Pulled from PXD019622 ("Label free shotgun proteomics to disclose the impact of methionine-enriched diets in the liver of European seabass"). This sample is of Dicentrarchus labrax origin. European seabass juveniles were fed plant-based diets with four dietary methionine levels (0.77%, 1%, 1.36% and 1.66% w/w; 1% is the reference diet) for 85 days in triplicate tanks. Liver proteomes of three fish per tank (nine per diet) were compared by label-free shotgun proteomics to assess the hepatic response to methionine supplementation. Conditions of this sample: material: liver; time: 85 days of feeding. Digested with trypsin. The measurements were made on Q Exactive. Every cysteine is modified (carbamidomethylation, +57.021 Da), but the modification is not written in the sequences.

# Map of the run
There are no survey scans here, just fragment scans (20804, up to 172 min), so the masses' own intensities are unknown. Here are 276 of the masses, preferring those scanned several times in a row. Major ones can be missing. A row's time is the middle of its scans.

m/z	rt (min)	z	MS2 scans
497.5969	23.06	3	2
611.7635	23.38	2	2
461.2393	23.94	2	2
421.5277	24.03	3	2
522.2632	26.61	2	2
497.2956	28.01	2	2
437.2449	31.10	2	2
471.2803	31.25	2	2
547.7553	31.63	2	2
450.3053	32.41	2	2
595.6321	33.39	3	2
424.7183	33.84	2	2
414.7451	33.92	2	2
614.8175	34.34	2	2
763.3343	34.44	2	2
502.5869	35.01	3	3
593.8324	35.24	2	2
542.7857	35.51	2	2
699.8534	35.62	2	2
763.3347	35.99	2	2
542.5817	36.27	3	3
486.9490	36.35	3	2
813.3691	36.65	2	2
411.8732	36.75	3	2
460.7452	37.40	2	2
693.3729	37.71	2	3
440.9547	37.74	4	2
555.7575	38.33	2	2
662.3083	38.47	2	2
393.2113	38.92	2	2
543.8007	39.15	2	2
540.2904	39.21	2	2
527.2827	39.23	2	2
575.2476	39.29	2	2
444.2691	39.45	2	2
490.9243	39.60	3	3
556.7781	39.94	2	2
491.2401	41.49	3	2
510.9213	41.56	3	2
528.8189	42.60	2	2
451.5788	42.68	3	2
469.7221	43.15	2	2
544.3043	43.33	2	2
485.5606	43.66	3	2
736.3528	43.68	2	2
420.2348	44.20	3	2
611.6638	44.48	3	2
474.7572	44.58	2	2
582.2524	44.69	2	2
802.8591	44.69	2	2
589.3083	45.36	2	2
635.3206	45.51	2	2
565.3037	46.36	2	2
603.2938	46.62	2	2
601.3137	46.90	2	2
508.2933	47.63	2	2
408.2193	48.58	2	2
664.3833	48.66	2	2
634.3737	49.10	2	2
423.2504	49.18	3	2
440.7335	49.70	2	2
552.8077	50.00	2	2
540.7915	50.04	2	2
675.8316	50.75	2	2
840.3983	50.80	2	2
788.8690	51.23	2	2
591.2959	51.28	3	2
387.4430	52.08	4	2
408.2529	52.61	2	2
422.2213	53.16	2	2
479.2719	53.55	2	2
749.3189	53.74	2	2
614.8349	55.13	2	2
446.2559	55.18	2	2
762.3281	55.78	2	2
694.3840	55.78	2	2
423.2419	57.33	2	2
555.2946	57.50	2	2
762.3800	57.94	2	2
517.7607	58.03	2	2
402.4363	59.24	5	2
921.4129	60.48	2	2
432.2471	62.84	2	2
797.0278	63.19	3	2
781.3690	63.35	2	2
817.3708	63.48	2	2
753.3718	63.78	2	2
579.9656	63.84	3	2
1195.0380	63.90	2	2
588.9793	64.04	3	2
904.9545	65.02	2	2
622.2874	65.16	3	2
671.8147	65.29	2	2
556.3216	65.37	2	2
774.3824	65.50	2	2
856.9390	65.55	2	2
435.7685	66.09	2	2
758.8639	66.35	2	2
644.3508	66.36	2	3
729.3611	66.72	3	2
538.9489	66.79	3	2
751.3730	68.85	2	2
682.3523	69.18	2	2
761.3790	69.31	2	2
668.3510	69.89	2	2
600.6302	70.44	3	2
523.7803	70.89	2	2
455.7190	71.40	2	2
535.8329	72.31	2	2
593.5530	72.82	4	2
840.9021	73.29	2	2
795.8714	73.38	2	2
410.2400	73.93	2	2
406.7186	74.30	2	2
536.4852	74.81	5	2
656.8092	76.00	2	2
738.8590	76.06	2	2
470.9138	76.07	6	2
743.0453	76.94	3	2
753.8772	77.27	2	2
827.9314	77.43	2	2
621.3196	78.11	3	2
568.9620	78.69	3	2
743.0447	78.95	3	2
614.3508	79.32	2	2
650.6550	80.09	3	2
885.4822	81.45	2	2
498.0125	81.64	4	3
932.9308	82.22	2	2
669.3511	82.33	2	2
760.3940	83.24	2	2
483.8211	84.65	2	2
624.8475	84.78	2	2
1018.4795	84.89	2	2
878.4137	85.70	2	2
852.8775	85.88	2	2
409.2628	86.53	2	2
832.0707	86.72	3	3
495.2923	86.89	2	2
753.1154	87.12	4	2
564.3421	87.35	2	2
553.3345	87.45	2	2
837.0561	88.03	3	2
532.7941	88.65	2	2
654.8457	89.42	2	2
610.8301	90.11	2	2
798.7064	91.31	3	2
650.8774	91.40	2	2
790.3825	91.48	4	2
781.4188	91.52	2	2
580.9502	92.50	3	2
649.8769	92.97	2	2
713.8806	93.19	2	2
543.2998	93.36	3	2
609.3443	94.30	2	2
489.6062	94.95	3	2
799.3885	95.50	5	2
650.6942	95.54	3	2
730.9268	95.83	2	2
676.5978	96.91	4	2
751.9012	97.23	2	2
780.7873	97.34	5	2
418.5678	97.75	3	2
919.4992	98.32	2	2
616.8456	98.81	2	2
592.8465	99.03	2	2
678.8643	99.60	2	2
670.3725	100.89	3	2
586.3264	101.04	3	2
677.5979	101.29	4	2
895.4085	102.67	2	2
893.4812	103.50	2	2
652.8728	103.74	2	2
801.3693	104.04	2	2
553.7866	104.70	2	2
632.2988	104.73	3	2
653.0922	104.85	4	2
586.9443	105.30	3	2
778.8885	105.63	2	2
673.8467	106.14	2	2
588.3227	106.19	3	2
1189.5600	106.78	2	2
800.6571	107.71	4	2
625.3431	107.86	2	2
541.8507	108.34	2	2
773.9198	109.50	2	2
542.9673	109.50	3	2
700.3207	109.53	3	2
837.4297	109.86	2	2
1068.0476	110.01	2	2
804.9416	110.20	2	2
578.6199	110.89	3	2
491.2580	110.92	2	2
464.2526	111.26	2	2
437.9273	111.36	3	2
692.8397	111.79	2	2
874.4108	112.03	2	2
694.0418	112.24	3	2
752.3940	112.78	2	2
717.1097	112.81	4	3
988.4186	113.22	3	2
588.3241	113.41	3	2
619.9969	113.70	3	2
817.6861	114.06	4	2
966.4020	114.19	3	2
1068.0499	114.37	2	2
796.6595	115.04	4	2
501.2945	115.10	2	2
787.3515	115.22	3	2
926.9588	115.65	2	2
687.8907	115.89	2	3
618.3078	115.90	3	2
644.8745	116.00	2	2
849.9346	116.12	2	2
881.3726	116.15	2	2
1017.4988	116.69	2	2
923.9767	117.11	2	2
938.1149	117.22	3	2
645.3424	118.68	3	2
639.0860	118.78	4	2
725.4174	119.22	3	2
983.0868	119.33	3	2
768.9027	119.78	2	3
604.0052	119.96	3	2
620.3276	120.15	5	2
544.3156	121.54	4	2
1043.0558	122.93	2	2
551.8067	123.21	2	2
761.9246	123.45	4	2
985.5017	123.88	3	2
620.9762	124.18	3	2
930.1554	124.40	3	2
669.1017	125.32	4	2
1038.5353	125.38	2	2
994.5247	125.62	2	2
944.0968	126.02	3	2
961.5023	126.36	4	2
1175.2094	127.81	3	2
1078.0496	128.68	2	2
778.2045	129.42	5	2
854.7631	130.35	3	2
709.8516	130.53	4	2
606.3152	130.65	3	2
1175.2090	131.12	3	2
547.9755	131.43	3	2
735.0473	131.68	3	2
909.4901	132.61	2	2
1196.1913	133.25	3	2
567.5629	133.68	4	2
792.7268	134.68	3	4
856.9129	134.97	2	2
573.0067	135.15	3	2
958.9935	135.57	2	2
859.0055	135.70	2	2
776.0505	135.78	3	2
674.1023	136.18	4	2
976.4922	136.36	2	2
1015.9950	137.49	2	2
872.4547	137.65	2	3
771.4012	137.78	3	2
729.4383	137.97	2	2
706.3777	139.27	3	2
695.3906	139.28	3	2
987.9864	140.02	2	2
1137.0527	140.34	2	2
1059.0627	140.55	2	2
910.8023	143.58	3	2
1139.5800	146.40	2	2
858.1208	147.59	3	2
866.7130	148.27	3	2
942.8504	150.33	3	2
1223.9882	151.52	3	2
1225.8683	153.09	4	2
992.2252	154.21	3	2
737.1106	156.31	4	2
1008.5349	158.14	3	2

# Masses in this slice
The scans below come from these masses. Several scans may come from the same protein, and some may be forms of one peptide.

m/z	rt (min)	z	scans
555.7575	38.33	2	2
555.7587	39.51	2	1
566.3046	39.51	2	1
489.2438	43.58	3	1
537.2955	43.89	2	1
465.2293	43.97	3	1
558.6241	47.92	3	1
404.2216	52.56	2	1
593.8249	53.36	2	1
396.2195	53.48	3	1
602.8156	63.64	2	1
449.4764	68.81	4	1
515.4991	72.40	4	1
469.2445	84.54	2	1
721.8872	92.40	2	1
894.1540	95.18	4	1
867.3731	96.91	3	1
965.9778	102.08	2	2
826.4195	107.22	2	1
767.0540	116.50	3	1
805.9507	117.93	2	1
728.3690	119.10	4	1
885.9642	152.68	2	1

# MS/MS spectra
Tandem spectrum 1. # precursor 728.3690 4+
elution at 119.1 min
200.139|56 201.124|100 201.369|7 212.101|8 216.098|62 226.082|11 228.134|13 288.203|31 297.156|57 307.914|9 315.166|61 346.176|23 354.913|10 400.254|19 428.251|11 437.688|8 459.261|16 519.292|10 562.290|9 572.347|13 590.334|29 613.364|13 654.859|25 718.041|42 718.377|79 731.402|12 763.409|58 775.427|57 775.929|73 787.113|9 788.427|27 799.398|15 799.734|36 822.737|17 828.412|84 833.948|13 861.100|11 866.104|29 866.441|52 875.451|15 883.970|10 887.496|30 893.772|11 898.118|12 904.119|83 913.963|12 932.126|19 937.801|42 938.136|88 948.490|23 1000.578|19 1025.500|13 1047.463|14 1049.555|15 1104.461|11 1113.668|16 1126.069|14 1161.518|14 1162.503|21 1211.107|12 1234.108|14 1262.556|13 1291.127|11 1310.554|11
Interpreted peaks: -
First choice: unassigned

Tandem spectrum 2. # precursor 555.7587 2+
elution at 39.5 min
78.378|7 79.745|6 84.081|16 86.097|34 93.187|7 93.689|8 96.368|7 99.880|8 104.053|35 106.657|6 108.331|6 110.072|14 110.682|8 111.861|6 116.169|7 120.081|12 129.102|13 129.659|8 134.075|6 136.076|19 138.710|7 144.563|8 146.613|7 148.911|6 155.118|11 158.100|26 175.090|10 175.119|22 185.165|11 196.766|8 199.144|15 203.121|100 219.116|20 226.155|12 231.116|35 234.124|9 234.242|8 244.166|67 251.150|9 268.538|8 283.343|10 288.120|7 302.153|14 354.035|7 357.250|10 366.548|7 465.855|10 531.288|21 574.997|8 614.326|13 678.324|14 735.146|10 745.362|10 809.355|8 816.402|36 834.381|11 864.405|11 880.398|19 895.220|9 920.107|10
Interpreted peaks:
175.12 → y1 +R
531.29 → y4 +VQE
678.32 → y5 +M(ox)
880.40 → y7 +AM
231.12 → b2 +MV
302.15 → b3 +A
614.33 → y5-CH4SO
745.36 → y6-CH4SO
816.40 → y7-CH4SO
203.12 → a2
104.05 → imm. M
First choice: MVAMM(ox)VQER
Match probability: 0.98

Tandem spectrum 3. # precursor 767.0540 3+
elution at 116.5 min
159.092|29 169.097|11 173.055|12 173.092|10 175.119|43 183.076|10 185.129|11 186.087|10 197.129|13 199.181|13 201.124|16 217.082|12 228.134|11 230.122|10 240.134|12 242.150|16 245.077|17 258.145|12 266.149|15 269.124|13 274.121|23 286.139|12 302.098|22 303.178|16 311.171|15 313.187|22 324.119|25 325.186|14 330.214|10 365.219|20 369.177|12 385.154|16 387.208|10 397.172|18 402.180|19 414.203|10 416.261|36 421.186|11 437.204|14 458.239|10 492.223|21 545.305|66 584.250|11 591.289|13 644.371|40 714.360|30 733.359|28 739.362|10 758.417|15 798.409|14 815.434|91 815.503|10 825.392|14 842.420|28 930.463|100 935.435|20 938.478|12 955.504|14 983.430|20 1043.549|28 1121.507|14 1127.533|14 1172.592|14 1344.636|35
Interpreted peaks:
175.12 → y1 +R
303.18 → y2 +Q
416.26 → y3 +L
545.31 → y4 +E
644.37 → y5 +V
758.42 → y6 +N
815.43 → y7 +G
930.46 → y8 +D
1043.55 → y9 +L
1172.59 → y10 +E
1344.64 → y12 +GD
185.13 → b2 +LA
313.19 → b3 +Q
714.36 → b6 +CLQ
842.42 → b7 +Q
955.50 → b8 +I
798.41 → y7-NH3
825.39 → b7-NH3
938.48 → b8-NH3
173.06 → internal GD
217.08 → internal DE-CO
242.15 → internal LQ
245.08 → internal DE
274.12 → internal CL
286.14 → internal IGD
302.10 → internal GDE
402.18 → internal QCL
First choice: LAQCLQQIGDELDGNVELQR
Match probability: 0.90

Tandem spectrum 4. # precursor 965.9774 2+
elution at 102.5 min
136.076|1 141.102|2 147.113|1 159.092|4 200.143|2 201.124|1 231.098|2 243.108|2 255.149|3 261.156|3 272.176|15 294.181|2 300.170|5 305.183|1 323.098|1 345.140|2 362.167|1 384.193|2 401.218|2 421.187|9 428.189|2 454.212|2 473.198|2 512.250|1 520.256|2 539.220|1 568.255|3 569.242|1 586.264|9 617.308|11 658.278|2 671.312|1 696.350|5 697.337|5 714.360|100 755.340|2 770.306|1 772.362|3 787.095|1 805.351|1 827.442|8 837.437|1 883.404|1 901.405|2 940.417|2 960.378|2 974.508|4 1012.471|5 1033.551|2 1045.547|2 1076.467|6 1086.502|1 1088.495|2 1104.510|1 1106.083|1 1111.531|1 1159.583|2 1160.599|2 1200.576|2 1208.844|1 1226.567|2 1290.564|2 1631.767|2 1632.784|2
Interpreted peaks:
147.11 → y1 +K
261.16 → y2 +N
421.19 → y3 +C
520.26 → y4 +V
617.31 → y5 +P
714.36 → y6 +P
827.44 → y7 +L
974.51 → y8 +F
1045.55 → y9 +A
1159.58 → y10 +N
1631.77 → y14
300.17 → b2 +WI
401.22 → b3 +T
772.36 → b6 +ENQ
1104.51 → b9 +NAF
697.34 → y6-NH3
512.25 → b4-H2O
755.34 → b6-NH3
940.42 → b8-NH3
1086.50 → b9-H2O
1200.58 → b10-NH3
272.18 → a2
231.10 → internal TE
243.11 → internal NQ
294.18 → internal PPV
345.14 → internal TEN
428.19 → internal NQNA
454.21 → internal PPVC
473.20 → internal TENQ
568.26 → internal PPVCN
159.09 → imm. W
1632.78 → y14 isotope
First choice: WITENQNAFLPPVCNK
Match probability: 0.99

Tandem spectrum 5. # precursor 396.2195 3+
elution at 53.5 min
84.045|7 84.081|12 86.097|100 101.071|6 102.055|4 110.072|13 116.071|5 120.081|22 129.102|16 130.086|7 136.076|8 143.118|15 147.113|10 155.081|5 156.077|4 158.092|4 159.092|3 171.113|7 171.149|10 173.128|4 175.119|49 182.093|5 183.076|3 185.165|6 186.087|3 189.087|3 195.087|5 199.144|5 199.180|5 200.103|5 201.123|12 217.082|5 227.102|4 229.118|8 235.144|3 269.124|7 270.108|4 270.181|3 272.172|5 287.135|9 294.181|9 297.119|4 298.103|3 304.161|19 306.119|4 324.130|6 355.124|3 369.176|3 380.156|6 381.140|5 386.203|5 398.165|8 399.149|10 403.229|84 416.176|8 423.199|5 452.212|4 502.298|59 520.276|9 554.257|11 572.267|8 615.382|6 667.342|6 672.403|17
Interpreted peaks:
175.12 → y1 +R
304.16 → y2 +E
403.23 → y3 +V
502.30 → y4 +V
615.38 → y5 +L
672.40 → y6 +G
200.10 → b2 +QA
416.18 → b4 +DT
572.27 → b6 +VG
158.09 → y1-NH3
386.20 → y3-NH3
182.09 → b2-H2O
183.08 → b2-NH3
297.12 → b3-H2O
298.10 → b3-NH3
398.17 → b4-H2O
399.15 → b4-NH3
554.26 → b6-H2O
667.34 → b7-H2O
101.07 → a1
287.14 → a3
143.12 → internal GL-CO
171.11 → internal GL
171.15 → internal VV-CO
173.13 → internal TV-CO
189.09 → internal DT-CO
199.14 → internal VV
201.12 → internal TV
217.08 → internal DT
229.12 → internal VE
270.18 → internal VGL
84.05 → imm. E-H2O
86.10 → imm. L/I
102.06 → imm. E
First choice: QADTVGLVVER
Match probability: 0.99

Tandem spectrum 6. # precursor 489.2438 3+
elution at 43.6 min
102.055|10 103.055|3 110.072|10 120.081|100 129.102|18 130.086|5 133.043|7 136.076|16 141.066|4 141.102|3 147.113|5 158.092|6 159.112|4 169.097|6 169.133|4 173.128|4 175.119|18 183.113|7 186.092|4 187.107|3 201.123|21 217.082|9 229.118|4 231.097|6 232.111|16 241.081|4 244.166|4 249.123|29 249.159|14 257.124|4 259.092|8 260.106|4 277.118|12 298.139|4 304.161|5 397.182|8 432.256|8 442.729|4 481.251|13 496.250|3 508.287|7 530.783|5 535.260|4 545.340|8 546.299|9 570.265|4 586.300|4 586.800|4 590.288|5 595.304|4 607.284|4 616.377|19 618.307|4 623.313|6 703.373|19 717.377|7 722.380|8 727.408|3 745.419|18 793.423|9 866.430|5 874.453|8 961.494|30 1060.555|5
Interpreted peaks:
175.12 → y1 +R
304.16 → y2 +E
432.26 → y3 +K
545.34 → y4 +L
616.38 → y5 +A
745.42 → y6 +E
961.49 → y8 +SE
481.25 → y8^2+
1060.56 → y9 +V
530.78 → y9^2+
595.30 → y10^2+ +E
277.12 → b2 +FE
158.09 → y1-NH3
727.41 → y6-H2O
586.30 → y10-H2O^2+
249.12 → a2
159.11 → internal VS-CO
169.10 → internal VS-H2O
187.11 → internal VS
201.12 → internal EV-CO
217.08 → internal SE
229.12 → internal EV
231.10 → internal EE-CO
241.08 → internal EE-H2O
259.09 → internal EE
102.06 → imm. E
120.08 → imm. F
586.80 → y10-H2O^2+ isotope
First choice: FEEVSEEALKER
Match probability: 0.99

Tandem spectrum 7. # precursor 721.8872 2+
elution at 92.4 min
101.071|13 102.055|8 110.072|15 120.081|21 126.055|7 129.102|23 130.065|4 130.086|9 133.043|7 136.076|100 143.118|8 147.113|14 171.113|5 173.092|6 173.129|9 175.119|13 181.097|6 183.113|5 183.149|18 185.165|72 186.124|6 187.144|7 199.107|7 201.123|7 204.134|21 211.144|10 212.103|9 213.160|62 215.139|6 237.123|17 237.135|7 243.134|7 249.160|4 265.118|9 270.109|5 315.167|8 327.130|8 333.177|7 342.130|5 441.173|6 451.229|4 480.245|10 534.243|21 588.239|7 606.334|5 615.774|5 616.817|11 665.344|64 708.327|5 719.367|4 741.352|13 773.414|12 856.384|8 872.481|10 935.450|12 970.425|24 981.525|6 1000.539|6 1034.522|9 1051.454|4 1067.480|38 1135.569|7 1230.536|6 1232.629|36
Interpreted peaks:
175.12 → y1 +R
451.23 → y3 +FE
708.33 → y5 +QE
935.45 → y7 +NL
1034.52 → y8 +V
1135.57 → y9 +T
1232.63 → y10 +P
616.82 → y10^2+
665.34 → y11^2+ +P
211.14 → b2 +IP
183.15 → a2
315.17 → internal TVN
101.07 → imm. Q
102.06 → imm. E
120.08 → imm. F
First choice: IPPTVNLQEFER
Match probability: 0.99
Apparently also in the isolation window: VLYPNDNFFEGK (2+), giving y1 147.11, y2 204.13, b2 213.16, y3 333.18, y4 480.25, y6 741.35, y7 856.38, y8 970.43, y9 1067.48, y10 1230.54

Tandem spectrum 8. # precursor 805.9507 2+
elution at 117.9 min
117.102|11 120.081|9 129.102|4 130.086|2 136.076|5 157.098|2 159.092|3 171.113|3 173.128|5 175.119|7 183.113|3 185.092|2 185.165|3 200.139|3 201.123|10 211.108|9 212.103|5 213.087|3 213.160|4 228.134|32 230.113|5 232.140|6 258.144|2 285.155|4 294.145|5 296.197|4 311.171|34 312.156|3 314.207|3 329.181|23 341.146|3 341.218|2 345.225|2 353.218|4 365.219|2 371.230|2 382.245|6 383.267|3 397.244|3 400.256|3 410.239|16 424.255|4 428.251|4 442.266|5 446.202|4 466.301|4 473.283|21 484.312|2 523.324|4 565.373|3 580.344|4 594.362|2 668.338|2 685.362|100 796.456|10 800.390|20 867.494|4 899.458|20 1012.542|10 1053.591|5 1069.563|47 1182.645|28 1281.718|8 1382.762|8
Interpreted peaks: -
First choice: none found

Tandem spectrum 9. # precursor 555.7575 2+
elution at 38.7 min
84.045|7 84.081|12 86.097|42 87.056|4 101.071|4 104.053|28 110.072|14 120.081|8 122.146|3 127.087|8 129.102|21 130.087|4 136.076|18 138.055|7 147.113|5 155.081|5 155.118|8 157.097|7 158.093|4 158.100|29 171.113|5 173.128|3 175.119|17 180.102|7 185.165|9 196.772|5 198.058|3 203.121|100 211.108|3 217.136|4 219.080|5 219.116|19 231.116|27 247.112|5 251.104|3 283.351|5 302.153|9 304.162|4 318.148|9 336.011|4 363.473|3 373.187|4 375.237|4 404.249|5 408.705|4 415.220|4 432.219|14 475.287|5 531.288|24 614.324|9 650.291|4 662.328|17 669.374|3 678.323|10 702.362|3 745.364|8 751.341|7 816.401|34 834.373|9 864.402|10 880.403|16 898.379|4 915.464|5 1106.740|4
The same precursor as scan 2. A modification may sit on another residue here, which would move the fragments between the two sites. Recurring here: that scan's b2, b3, y1, y4 and y7.
Interpreted peaks:
175.12 → y1 +R
304.16 → y2 +E
432.22 → y3 +Q
531.29 → y4 +V
662.33 → y5 +M
880.40 → y7 +AM(ox)
231.12 → b2 +MV
302.15 → b3 +A
158.09 → y1-NH3
745.36 → y6-CH4SO
816.40 → y7-CH4SO
203.12 → a2
318.15 → internal VAM(ox)
84.05 → imm. E-H2O
101.07 → imm. Q
104.05 → imm. M
First choice: MVAM(ox)MVQER
Match probability: 0.60
Could also be: MVAMM(ox)VQER [0.35]
These differ only in where the modification sits.

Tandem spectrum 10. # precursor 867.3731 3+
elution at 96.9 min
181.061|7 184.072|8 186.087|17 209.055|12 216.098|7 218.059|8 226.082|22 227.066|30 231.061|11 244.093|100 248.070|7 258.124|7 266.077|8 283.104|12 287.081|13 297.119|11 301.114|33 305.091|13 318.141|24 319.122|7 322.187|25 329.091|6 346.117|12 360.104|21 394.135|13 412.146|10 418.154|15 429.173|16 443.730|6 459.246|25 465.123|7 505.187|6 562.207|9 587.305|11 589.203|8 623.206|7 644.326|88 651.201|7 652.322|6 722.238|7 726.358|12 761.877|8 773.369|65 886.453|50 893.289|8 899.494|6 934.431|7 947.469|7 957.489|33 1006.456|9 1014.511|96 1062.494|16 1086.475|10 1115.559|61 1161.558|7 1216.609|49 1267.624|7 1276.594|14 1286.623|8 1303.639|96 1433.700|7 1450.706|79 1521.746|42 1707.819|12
Interpreted peaks:
322.19 → y2 +FR
459.25 → y3 +H
587.31 → y4 +Q
644.33 → y5 +G
773.37 → y6 +E
886.45 → y7 +L
443.73 → y7^2+
957.49 → y8 +A
1014.51 → y9 +G
1115.56 → y10 +T
1216.61 → y11 +T
1303.64 → y12 +S
652.32 → y12^2+
1450.71 → y13 +F
1521.75 → y14 +A
1707.82 → y15 +W
934.43 → y16^2+ +C
1006.46 → y18^2+ +GS
1086.48 → y19^2+ +C
244.09 → b2 +DQ
301.11 → b3 +G
429.17 → b4 +Q
589.20 → b5 +C
893.29 → b8 +GSC
1286.62 → y12-NH3
226.08 → b2-H2O
227.07 → b2-NH3
283.10 → b3-H2O
412.15 → b4-NH3
216.10 → a2
186.09 → internal QG
218.06 → internal CG
248.07 → internal SC
258.12 → internal WA
287.08 → internal CGS-H2O
305.09 → internal CGS
346.12 → internal GQC
418.15 → internal CWA
465.12 → internal CGSC
505.19 → internal SCWA
First choice: DQGQCGSCWAFSTTGALEGQHFR
Match probability: 0.99

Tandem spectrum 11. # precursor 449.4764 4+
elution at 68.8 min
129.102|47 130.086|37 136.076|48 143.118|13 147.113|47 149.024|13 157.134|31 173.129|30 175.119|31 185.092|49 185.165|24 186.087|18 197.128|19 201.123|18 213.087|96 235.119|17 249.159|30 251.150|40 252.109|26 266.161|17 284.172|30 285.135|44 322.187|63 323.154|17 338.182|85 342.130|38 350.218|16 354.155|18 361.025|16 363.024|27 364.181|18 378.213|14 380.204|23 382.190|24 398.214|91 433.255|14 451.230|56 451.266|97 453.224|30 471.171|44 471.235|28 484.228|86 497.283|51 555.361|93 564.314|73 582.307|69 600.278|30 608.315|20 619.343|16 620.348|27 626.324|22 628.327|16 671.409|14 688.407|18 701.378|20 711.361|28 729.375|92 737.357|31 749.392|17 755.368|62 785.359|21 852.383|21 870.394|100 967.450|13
Interpreted peaks:
147.11 → y1 +K
284.17 → y2 +H
398.21 → y4 +GG
497.28 → y5 +V
626.32 → y6 +E
755.37 → y7 +E
870.39 → y8 +D
967.45 → y9 +P
484.23 → y9^2+
323.15 → y9^3+
201.12 → b2 +TV
338.18 → b3 +H
451.27 → b4 +L
582.31 → b5 +M
729.38 → b6 +F
129.10 → y1-H2O
130.09 → y1-NH3
266.16 → y2-H2O
380.20 → y4-H2O
608.32 → y6-H2O
737.36 → y7-H2O
852.38 → y8-H2O
433.26 → b4-H2O
711.36 → b6-H2O
173.13 → a2
701.38 → a6
185.09 → internal PD-CO
197.13 → internal VP
213.09 → internal PD
251.15 → internal HL
252.11 → internal GGH
342.13 → internal PDE
350.22 → internal VHL
382.19 → internal HLM
471.17 → internal PDEE
First choice: TVHLMFVPDEEVGGHK
Match probability: 0.99

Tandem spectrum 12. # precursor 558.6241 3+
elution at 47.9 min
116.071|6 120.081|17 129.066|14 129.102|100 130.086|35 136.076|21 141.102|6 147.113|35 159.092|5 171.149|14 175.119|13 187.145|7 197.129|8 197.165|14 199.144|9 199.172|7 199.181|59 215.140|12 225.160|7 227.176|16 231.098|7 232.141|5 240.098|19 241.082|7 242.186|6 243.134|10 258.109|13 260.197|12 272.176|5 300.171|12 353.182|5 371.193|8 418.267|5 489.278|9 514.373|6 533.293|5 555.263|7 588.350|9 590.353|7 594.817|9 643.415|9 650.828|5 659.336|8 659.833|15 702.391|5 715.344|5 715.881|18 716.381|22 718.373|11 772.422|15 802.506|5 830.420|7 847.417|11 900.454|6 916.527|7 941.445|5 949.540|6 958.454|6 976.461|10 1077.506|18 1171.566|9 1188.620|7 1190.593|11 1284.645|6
Interpreted peaks:
147.11 → y1 +K
533.29 → y4 +EKE
718.37 → y6 +GQ
847.42 → y7 +E
976.46 → y8 +E
1077.51 → y9 +T
1190.59 → y10 +L
659.83 → y11^2+ +Q
227.18 → b2 +LL
129.10 → y1-H2O
130.09 → y1-NH3
958.45 → y8-H2O
650.83 → y11-H2O^2+
715.34 → y12-H2O^2+
199.18 → a2
353.18 → internal LEQ-H2O
371.19 → internal LEQ
First choice: LLEQLTEEGQEKEK
Match probability: 0.99

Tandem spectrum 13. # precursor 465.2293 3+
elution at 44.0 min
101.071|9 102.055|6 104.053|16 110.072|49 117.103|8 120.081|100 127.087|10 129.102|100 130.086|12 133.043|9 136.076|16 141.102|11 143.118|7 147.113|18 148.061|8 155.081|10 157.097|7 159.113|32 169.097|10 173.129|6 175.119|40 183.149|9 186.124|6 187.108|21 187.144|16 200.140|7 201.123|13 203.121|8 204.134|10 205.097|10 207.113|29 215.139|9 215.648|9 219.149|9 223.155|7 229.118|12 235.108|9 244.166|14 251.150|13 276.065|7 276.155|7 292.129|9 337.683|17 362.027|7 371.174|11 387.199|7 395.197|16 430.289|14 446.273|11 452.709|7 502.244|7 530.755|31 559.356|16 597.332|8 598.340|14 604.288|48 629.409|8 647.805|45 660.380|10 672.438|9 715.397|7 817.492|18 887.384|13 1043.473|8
Interpreted peaks:
175.12 → y1 +R
430.29 → y3 +RV
215.65 → y3^2+
337.68 → y5^2+ +ED
395.20 → y6^2+ +D
452.71 → y7^2+ +D
502.24 → y8^2+ +V
530.76 → y9^2+ +G
604.29 → y10^2+ +F
647.81 → y11^2+ +S
187.11 → b2 +VS
887.38 → y7-NH3
1043.47 → y9-NH3
169.10 → b2-H2O
159.11 → a2
292.13 → internal SFG
102.06 → imm. E
120.08 → imm. F
First choice: VSFGVDDEDRVR
Match probability: 0.99

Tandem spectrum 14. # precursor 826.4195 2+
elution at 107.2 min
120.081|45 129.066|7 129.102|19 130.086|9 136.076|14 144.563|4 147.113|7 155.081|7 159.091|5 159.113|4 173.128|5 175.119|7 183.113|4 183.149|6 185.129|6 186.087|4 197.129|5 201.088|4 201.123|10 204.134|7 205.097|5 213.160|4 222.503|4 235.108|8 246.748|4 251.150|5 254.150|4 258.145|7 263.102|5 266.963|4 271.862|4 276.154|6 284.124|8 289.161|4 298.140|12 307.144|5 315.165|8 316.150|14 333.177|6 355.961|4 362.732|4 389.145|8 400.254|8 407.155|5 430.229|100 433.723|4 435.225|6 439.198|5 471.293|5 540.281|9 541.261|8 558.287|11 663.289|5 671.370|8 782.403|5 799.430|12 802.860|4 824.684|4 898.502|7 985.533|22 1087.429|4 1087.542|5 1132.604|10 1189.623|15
Interpreted peaks:
147.11 → y1 +K
276.15 → y2 +E
333.18 → y3 +G
430.23 → y4 +P
558.29 → y5 +Q
671.37 → y6 +L
799.43 → y7 +Q
898.50 → y8 +V
985.53 → y9 +S
1132.60 → y10 +F
1189.62 → y11 +G
201.12 → b2 +LS
316.15 → b3 +D
129.10 → y1-H2O
130.09 → y1-NH3
258.15 → y2-H2O
315.17 → y3-H2O
540.28 → y5-H2O
541.26 → y5-NH3
782.40 → y7-NH3
183.11 → b2-H2O
298.14 → b3-H2O
173.13 → a2
155.08 → internal PG
205.10 → internal FG
235.11 → internal FS
263.10 → internal DF
284.12 → internal PGE
407.16 → internal SDFG
439.20 → internal FGFS
120.08 → imm. F
First choice: LSDFGFSVQLQPGEK
Match probability: 0.99

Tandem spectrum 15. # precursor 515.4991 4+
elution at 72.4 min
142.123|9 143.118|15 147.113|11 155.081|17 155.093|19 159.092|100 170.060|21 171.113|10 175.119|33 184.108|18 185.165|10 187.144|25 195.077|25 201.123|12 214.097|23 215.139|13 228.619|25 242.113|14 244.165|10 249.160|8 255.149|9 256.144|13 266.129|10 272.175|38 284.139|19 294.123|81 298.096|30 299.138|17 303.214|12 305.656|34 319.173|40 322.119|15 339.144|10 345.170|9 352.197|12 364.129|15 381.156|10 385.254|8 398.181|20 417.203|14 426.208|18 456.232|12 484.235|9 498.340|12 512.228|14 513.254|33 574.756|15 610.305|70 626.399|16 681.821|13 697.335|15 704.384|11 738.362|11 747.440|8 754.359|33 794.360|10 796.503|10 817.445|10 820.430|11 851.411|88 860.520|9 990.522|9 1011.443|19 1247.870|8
Interpreted peaks:
175.12 → y1 +R
319.17 → y3 +GS
456.23 → y4 +H
228.62 → y4^2+
513.25 → y5 +G
610.31 → y6 +P
305.66 → y6^2+
754.36 → y8 +GS
851.41 → y9 +P
426.21 → y9^2+
1011.44 → y10 +C
574.76 → y11^2+ +H
738.36 → y14^2+ +ITI
398.18 → b3 +NPW
681.82 → b11^2+
417.20 → y9-H2O^2+
195.08 → b2-NH3
381.16 → b3-NH3
184.11 → a2
155.08 → internal PG
187.14 → internal IT-CO
215.14 → internal IT
242.11 → internal PGS
256.14 → internal PW-CO
284.14 → internal PW
298.10 → internal HC
352.20 → internal TIH
512.23 → internal TIHC
159.09 → imm. W
First choice: NPWWITIHCPGSPGHGSR
Match probability: 0.99

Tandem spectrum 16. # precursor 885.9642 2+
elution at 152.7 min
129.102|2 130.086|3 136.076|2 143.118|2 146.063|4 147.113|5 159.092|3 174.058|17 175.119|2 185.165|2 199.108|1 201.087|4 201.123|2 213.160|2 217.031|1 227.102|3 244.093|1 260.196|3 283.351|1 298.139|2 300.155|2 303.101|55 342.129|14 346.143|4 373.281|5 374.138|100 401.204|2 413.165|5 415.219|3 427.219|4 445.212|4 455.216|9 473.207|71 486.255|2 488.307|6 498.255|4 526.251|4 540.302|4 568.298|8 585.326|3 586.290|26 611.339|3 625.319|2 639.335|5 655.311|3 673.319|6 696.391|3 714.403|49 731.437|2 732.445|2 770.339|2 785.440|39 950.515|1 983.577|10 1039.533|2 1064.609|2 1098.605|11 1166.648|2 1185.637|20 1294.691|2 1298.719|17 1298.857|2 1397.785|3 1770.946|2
Interpreted peaks:
147.11 → y1 +K
260.20 → y2 +L
373.28 → y3 +L
488.31 → y4 +D
714.40 → y6 +PE
785.44 → y7 +A
983.58 → y9 +VV
1098.61 → y10 +D
1185.64 → y11 +S
1298.72 → y12 +L
1397.79 → y13 +V
174.06 → b1 +(ac)-M
303.10 → b2 +E
374.14 → b3 +A
473.21 → b4 +V
586.29 → b5 +L
673.32 → b6 +S
129.10 → y1-H2O
130.09 → y1-NH3
696.39 → y6-H2O
655.31 → b6-H2O
770.34 → b7-H2O
146.06 → a1
346.14 → a3
445.21 → a4
185.17 → internal VL-CO
199.11 → internal PE-CO
201.09 → internal EA
201.12 → internal LS
213.16 → internal VL
227.10 → internal PE
298.14 → internal APE
300.16 → internal EAV
342.13 → internal PED
401.20 → internal SDVV
413.17 → internal APED
415.22 → internal VLSD
455.22 → internal PEDL
568.30 → internal PEDLL
First choice: (ac)-MEAVLSDVVAPEDLLK
Match probability: 0.99

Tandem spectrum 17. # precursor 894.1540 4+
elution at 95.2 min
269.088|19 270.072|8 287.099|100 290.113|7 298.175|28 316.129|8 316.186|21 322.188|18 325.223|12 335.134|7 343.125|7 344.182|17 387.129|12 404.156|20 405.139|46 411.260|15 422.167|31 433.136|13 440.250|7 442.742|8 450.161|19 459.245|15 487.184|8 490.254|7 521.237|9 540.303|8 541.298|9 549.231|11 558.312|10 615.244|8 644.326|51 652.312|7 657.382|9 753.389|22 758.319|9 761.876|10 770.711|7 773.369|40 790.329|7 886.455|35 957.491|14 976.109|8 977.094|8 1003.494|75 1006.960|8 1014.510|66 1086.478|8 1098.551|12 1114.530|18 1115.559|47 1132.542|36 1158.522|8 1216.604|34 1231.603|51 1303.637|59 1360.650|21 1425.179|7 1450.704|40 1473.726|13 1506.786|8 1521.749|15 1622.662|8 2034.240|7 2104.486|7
Relative to scan 10, the neutral mass is about 973.49 Da heavier. Shared peaks include that scan's y8, y9, y10, y11, y12, y13, y14 and y19^2+.
Interpreted peaks:
322.19 → y2 +FR
459.25 → y3 +H
644.33 → y5 +GQ
773.37 → y6 +E
886.46 → y7 +L
957.49 → y8 +A
1014.51 → y9 +G
1115.56 → y10 +T
1216.60 → y11 +T
1303.64 → y12 +S
1450.70 → y13 +F
1521.75 → y14 +A
1086.48 → y19^2+
287.10 → b3 +DNG
450.16 → b4 +Y
549.23 → b5 +V
269.09 → b3-H2O
270.07 → b3-NH3
433.14 → b4-NH3
422.17 → a4
521.24 → a5
298.18 → internal VTP
325.22 → internal PVK
335.13 → internal NGY
440.25 → internal PVKD
First choice: DNGYVTPVKDQGQCGSCWAFSTTGALEGQHFR
Match probability: 0.99

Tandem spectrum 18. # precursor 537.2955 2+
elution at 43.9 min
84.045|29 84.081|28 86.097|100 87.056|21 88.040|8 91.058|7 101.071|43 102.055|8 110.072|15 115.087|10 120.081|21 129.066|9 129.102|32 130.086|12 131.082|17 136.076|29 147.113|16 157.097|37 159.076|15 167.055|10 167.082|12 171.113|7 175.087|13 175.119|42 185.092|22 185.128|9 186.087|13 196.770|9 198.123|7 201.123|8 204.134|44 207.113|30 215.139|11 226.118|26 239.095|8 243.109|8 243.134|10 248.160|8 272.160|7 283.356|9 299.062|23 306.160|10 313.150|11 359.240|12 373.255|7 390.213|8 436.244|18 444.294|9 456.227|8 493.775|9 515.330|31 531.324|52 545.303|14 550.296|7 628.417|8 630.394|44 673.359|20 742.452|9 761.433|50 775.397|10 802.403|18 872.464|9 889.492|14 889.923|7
Interpreted peaks:
175.12 → y1 +R
373.26 → y3 +VV
444.29 → y4 +A
531.32 → y5 +S
630.39 → y6 +V
761.43 → y7 +M
889.49 → y8 +Q
493.78 → y9^2+ +P
185.09 → b2 +SP
313.15 → b3 +Q
872.46 → y8-NH3
436.24 → y8-H2O^2+
167.08 → b2-H2O
157.10 → a2
456.23 → internal PQMV
84.05 → imm. Q-NH3
101.07 → imm. Q
First choice: SPQMVSAVVR
Match probability: 0.90

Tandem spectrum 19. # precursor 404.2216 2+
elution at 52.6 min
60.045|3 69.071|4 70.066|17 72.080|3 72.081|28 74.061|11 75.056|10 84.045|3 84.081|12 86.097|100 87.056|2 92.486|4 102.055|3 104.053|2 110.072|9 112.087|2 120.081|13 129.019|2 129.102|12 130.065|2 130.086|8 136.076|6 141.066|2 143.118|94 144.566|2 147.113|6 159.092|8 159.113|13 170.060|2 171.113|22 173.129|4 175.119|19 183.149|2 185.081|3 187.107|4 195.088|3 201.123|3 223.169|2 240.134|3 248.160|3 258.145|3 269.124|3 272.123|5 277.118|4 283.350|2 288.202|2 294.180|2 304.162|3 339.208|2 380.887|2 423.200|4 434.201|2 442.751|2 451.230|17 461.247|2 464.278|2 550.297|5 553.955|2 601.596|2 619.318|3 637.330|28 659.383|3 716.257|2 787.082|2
Interpreted peaks:
175.12 → y1 +R
304.16 → y2 +E
451.23 → y3 +F
550.30 → y4 +V
637.33 → y5 +S
171.11 → b2 +GI
258.15 → b3 +S
434.20 → y3-NH3
619.32 → y5-H2O
240.13 → b3-H2O
143.12 → a2
159.11 → internal SV-CO
173.13 → internal IS-CO
187.11 → internal SV
201.12 → internal IS
277.12 → internal FE
60.05 → imm. S
72.08 → imm. V
84.05 → imm. E-H2O
86.10 → imm. L/I
102.06 → imm. E
112.09 → imm. R-NH3
120.08 → imm. F
First choice: GISVFER
Match probability: 0.99

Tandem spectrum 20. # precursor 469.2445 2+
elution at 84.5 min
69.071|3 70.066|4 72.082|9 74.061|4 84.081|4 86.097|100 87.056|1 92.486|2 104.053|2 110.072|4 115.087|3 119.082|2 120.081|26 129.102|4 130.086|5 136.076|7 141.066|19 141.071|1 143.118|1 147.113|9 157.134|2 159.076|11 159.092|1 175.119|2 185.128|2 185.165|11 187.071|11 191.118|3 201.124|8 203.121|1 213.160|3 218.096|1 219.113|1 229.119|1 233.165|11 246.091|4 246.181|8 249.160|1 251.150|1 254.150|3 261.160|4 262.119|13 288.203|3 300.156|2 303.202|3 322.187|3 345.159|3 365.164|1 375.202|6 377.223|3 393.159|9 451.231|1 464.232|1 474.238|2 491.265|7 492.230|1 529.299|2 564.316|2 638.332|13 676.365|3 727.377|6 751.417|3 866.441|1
Interpreted peaks:
147.11 → y1 +K
246.18 → y2 +V
377.22 → y3 +M
491.27 → y4 +N
638.33 → y5 +F
751.42 → y6 +I
866.44 → y7 +D
187.07 → b2 +AD
300.16 → b3 +I
129.10 → y1-H2O
130.09 → y1-NH3
474.24 → y4-NH3
159.08 → a2
201.12 → internal DI-CO
218.10 → internal NM-CO
229.12 → internal DI
233.17 → internal IF-CO
246.09 → internal NM
261.16 → internal IF
262.12 → internal FN
345.16 → internal NMV
375.20 → internal IFN
393.16 → internal FNM
492.23 → internal FNMV
72.08 → imm. V
84.08 → imm. K-NH3
86.10 → imm. L/I
87.06 → imm. N
104.05 → imm. M
120.08 → imm. F
First choice: ADIFNMVK
Match probability: 0.99

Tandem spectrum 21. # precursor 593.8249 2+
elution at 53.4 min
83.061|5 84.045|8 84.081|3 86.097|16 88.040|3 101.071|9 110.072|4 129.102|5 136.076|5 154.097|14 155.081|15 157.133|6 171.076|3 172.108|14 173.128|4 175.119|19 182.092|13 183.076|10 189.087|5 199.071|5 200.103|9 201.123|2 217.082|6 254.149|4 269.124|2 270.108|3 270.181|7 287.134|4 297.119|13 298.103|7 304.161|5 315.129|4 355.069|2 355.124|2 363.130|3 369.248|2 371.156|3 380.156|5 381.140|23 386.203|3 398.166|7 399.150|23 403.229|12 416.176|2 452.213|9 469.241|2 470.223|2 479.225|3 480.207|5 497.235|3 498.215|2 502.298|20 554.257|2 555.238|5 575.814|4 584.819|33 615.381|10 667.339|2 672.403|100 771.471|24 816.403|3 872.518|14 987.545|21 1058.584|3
Same neutral mass as scan 5, at another charge and at about the same time. Recurring here: that scan's b2, b4, y1, y2, y3, y4, y5 and y6.
Interpreted peaks:
175.12 → y1 +R
304.16 → y2 +E
403.23 → y3 +V
502.30 → y4 +V
615.38 → y5 +L
672.40 → y6 +G
771.47 → y7 +V
872.52 → y8 +T
987.55 → y9 +D
1058.58 → y10 +A
200.10 → b2 +QA
315.13 → b3 +D
416.18 → b4 +T
386.20 → y3-NH3
182.09 → b2-H2O
183.08 → b2-NH3
297.12 → b3-H2O
298.10 → b3-NH3
398.17 → b4-H2O
399.15 → b4-NH3
497.24 → b5-H2O
498.22 → b5-NH3
554.26 → b6-H2O
555.24 → b6-NH3
667.34 → b7-H2O
101.07 → a1
172.11 → a2
287.13 → a3
584.82 → precursor-H2O^2+
173.13 → internal TV-CO
189.09 → internal DT-CO
199.07 → internal DT-H2O
201.12 → internal TV
217.08 → internal DT
270.18 → internal VGL
369.25 → internal VGLV
84.05 → imm. E-H2O
86.10 → imm. L/I
88.04 → imm. D
First choice: QADTVGLVVER
Match probability: 0.99

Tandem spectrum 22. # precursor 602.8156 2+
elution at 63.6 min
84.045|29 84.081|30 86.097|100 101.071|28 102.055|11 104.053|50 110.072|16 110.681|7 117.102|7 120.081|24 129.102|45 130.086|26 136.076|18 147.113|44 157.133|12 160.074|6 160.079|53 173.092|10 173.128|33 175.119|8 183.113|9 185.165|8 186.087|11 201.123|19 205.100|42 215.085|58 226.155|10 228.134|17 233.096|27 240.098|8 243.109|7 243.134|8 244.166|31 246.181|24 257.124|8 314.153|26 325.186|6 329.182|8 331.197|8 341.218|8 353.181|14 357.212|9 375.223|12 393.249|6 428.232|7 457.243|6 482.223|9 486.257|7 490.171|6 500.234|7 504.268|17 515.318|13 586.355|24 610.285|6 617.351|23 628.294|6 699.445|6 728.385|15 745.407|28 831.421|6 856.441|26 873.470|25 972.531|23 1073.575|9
Interpreted peaks:
147.11 → y1 +K
246.18 → y2 +V
375.22 → y3 +E
504.27 → y4 +E
617.35 → y5 +L
745.41 → y6 +Q
873.47 → y7 +Q
972.53 → y8 +V
1073.58 → y9 +T
233.10 → b2 +MT
129.10 → y1-H2O
130.09 → y1-NH3
357.21 → y3-H2O
486.26 → y4-H2O
728.39 → y6-NH3
856.44 → y7-NH3
428.23 → y7-H2O^2+
215.09 → b2-H2O
314.15 → b3-H2O
205.10 → a2
173.13 → internal TV-CO
183.11 → internal TV-H2O
201.12 → internal TV
228.13 → internal VQ
243.13 → internal LE
257.12 → internal QQ
329.18 → internal TVQ
457.24 → internal TVQQ
500.23 → internal QLEE
84.05 → imm. E-H2O
84.08 → imm. K-NH3
86.10 → imm. L/I
101.07 → imm. Q
102.06 → imm. E
104.05 → imm. M
First choice: MTVQQLEEVK
Match probability: 0.99

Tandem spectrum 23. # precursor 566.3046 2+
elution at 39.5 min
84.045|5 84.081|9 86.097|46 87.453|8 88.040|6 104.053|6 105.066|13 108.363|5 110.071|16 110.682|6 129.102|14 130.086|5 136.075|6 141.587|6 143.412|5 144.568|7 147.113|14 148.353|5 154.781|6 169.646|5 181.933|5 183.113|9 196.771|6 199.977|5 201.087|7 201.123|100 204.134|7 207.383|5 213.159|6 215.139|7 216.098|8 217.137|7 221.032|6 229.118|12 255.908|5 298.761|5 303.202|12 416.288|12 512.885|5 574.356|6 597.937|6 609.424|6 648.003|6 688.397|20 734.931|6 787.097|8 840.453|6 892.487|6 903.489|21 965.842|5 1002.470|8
Interpreted peaks:
147.11 → y1 +K
303.20 → y3 +GV
416.29 → y4 +I
574.36 → y6 +SA
688.40 → y7 +N
903.49 → y9 +SQ
229.12 → b2 +DI
129.10 → y1-H2O
130.09 → y1-NH3
88.04 → a1
201.12 → a2
216.10 → internal SQ
84.05 → imm. Q-NH3
84.08 → imm. K-NH3
86.10 → imm. L/I
First choice: DISQNSAIGVK
Match probability: 0.99

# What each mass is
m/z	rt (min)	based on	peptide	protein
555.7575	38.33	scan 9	MVAM(ox)MVQER (site uncertain)	aldh7a1
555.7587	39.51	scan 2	MVAMM(ox)VQER	aldh7a1
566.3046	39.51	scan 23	DISQNSAIGVK	xrn2
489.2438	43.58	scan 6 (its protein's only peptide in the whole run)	FEEVSEEALKER	ptcd3 (rests on one peptide)
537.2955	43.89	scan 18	SPQMVSAVVR	Catenin beta-1 (A0A8C4HXS3)
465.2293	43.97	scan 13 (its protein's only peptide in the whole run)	VSFGVDDEDRVR	chchd6a (rests on one peptide)
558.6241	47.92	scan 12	LLEQLTEEGQEKEK	gripap1
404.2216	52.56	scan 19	GISVFER	N-acyl-aliphatic-L-amino acid amidohydrolase (A0A8C4HKW9)
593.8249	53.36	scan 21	QADTVGLVVER	HAAO
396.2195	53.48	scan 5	QADTVGLVVER	HAAO
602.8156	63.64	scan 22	MTVQQLEEVK	PHKG2
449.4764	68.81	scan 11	TVHLMFVPDEEVGGHK	N-acyl-aliphatic-L-amino acid amidohydrolase (A0A8C4HKW9)
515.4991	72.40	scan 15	NPWWITIHCPGSPGHGSR	N-acyl-aliphatic-L-amino acid amidohydrolase (A0A8C4HKW9)
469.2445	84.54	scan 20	ADIFNMVK	N-acyl-aromatic-L-amino acid amidohydrolase (A0A8C4E6Q7)
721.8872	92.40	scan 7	IPPTVNLQEFER	N-acyl-aliphatic-L-amino acid amidohydrolase (A0A8C4HKW9)
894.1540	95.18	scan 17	DNGYVTPVKDQGQCGSCWAFSTTGALEGQHFR	Cathepsin La (A0A8C4NVS4)
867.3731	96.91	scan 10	DQGQCGSCWAFSTTGALEGQHFR	Cathepsin La (A0A8C4NVS4)
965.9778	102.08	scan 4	WITENQNAFLPPVCNK	HAAO
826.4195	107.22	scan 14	LSDFGFSVQLQPGEK	PHKG2
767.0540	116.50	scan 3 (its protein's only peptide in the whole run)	LAQCLQQIGDELDGNVELQR	BCL2 associated X, apoptosis regulator a (A0A8C4H3M6) (rests on one peptide)
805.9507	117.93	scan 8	not assigned	-
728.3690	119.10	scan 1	not assigned	-
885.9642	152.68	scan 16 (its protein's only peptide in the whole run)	(ac)-MEAVLSDVVAPEDLLK	fis1 (rests on one peptide)

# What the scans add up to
- Scans 4, 5 and 21: 2 peptides of 3-hydroxyanthranilate 3,4-dioxygenase (HAAO, A0A8C4GEC1). These scans cover residues 13-28 and 99-109 of its 287 residues.
- Scans 7, 11, 15 and 19: 4 peptides of N-acyl-aliphatic-L-amino acid amidohydrolase (LOC127372257, A0A8C4HKW9). These scans cover residues 199-214, 253-270, 338-349 and 448-454 of its 469 residues.
- Scans 10 and 17: 2 peptides of Cathepsin La (A0A8C4NVS4). These scans cover residues 128-159 of its 341 residues.
- Scans 14 and 22: 2 peptides of phosphorylase kinase (PHKG2, E6ZGV3). These scans cover residues 62-71 and 169-183 of its 390 residues.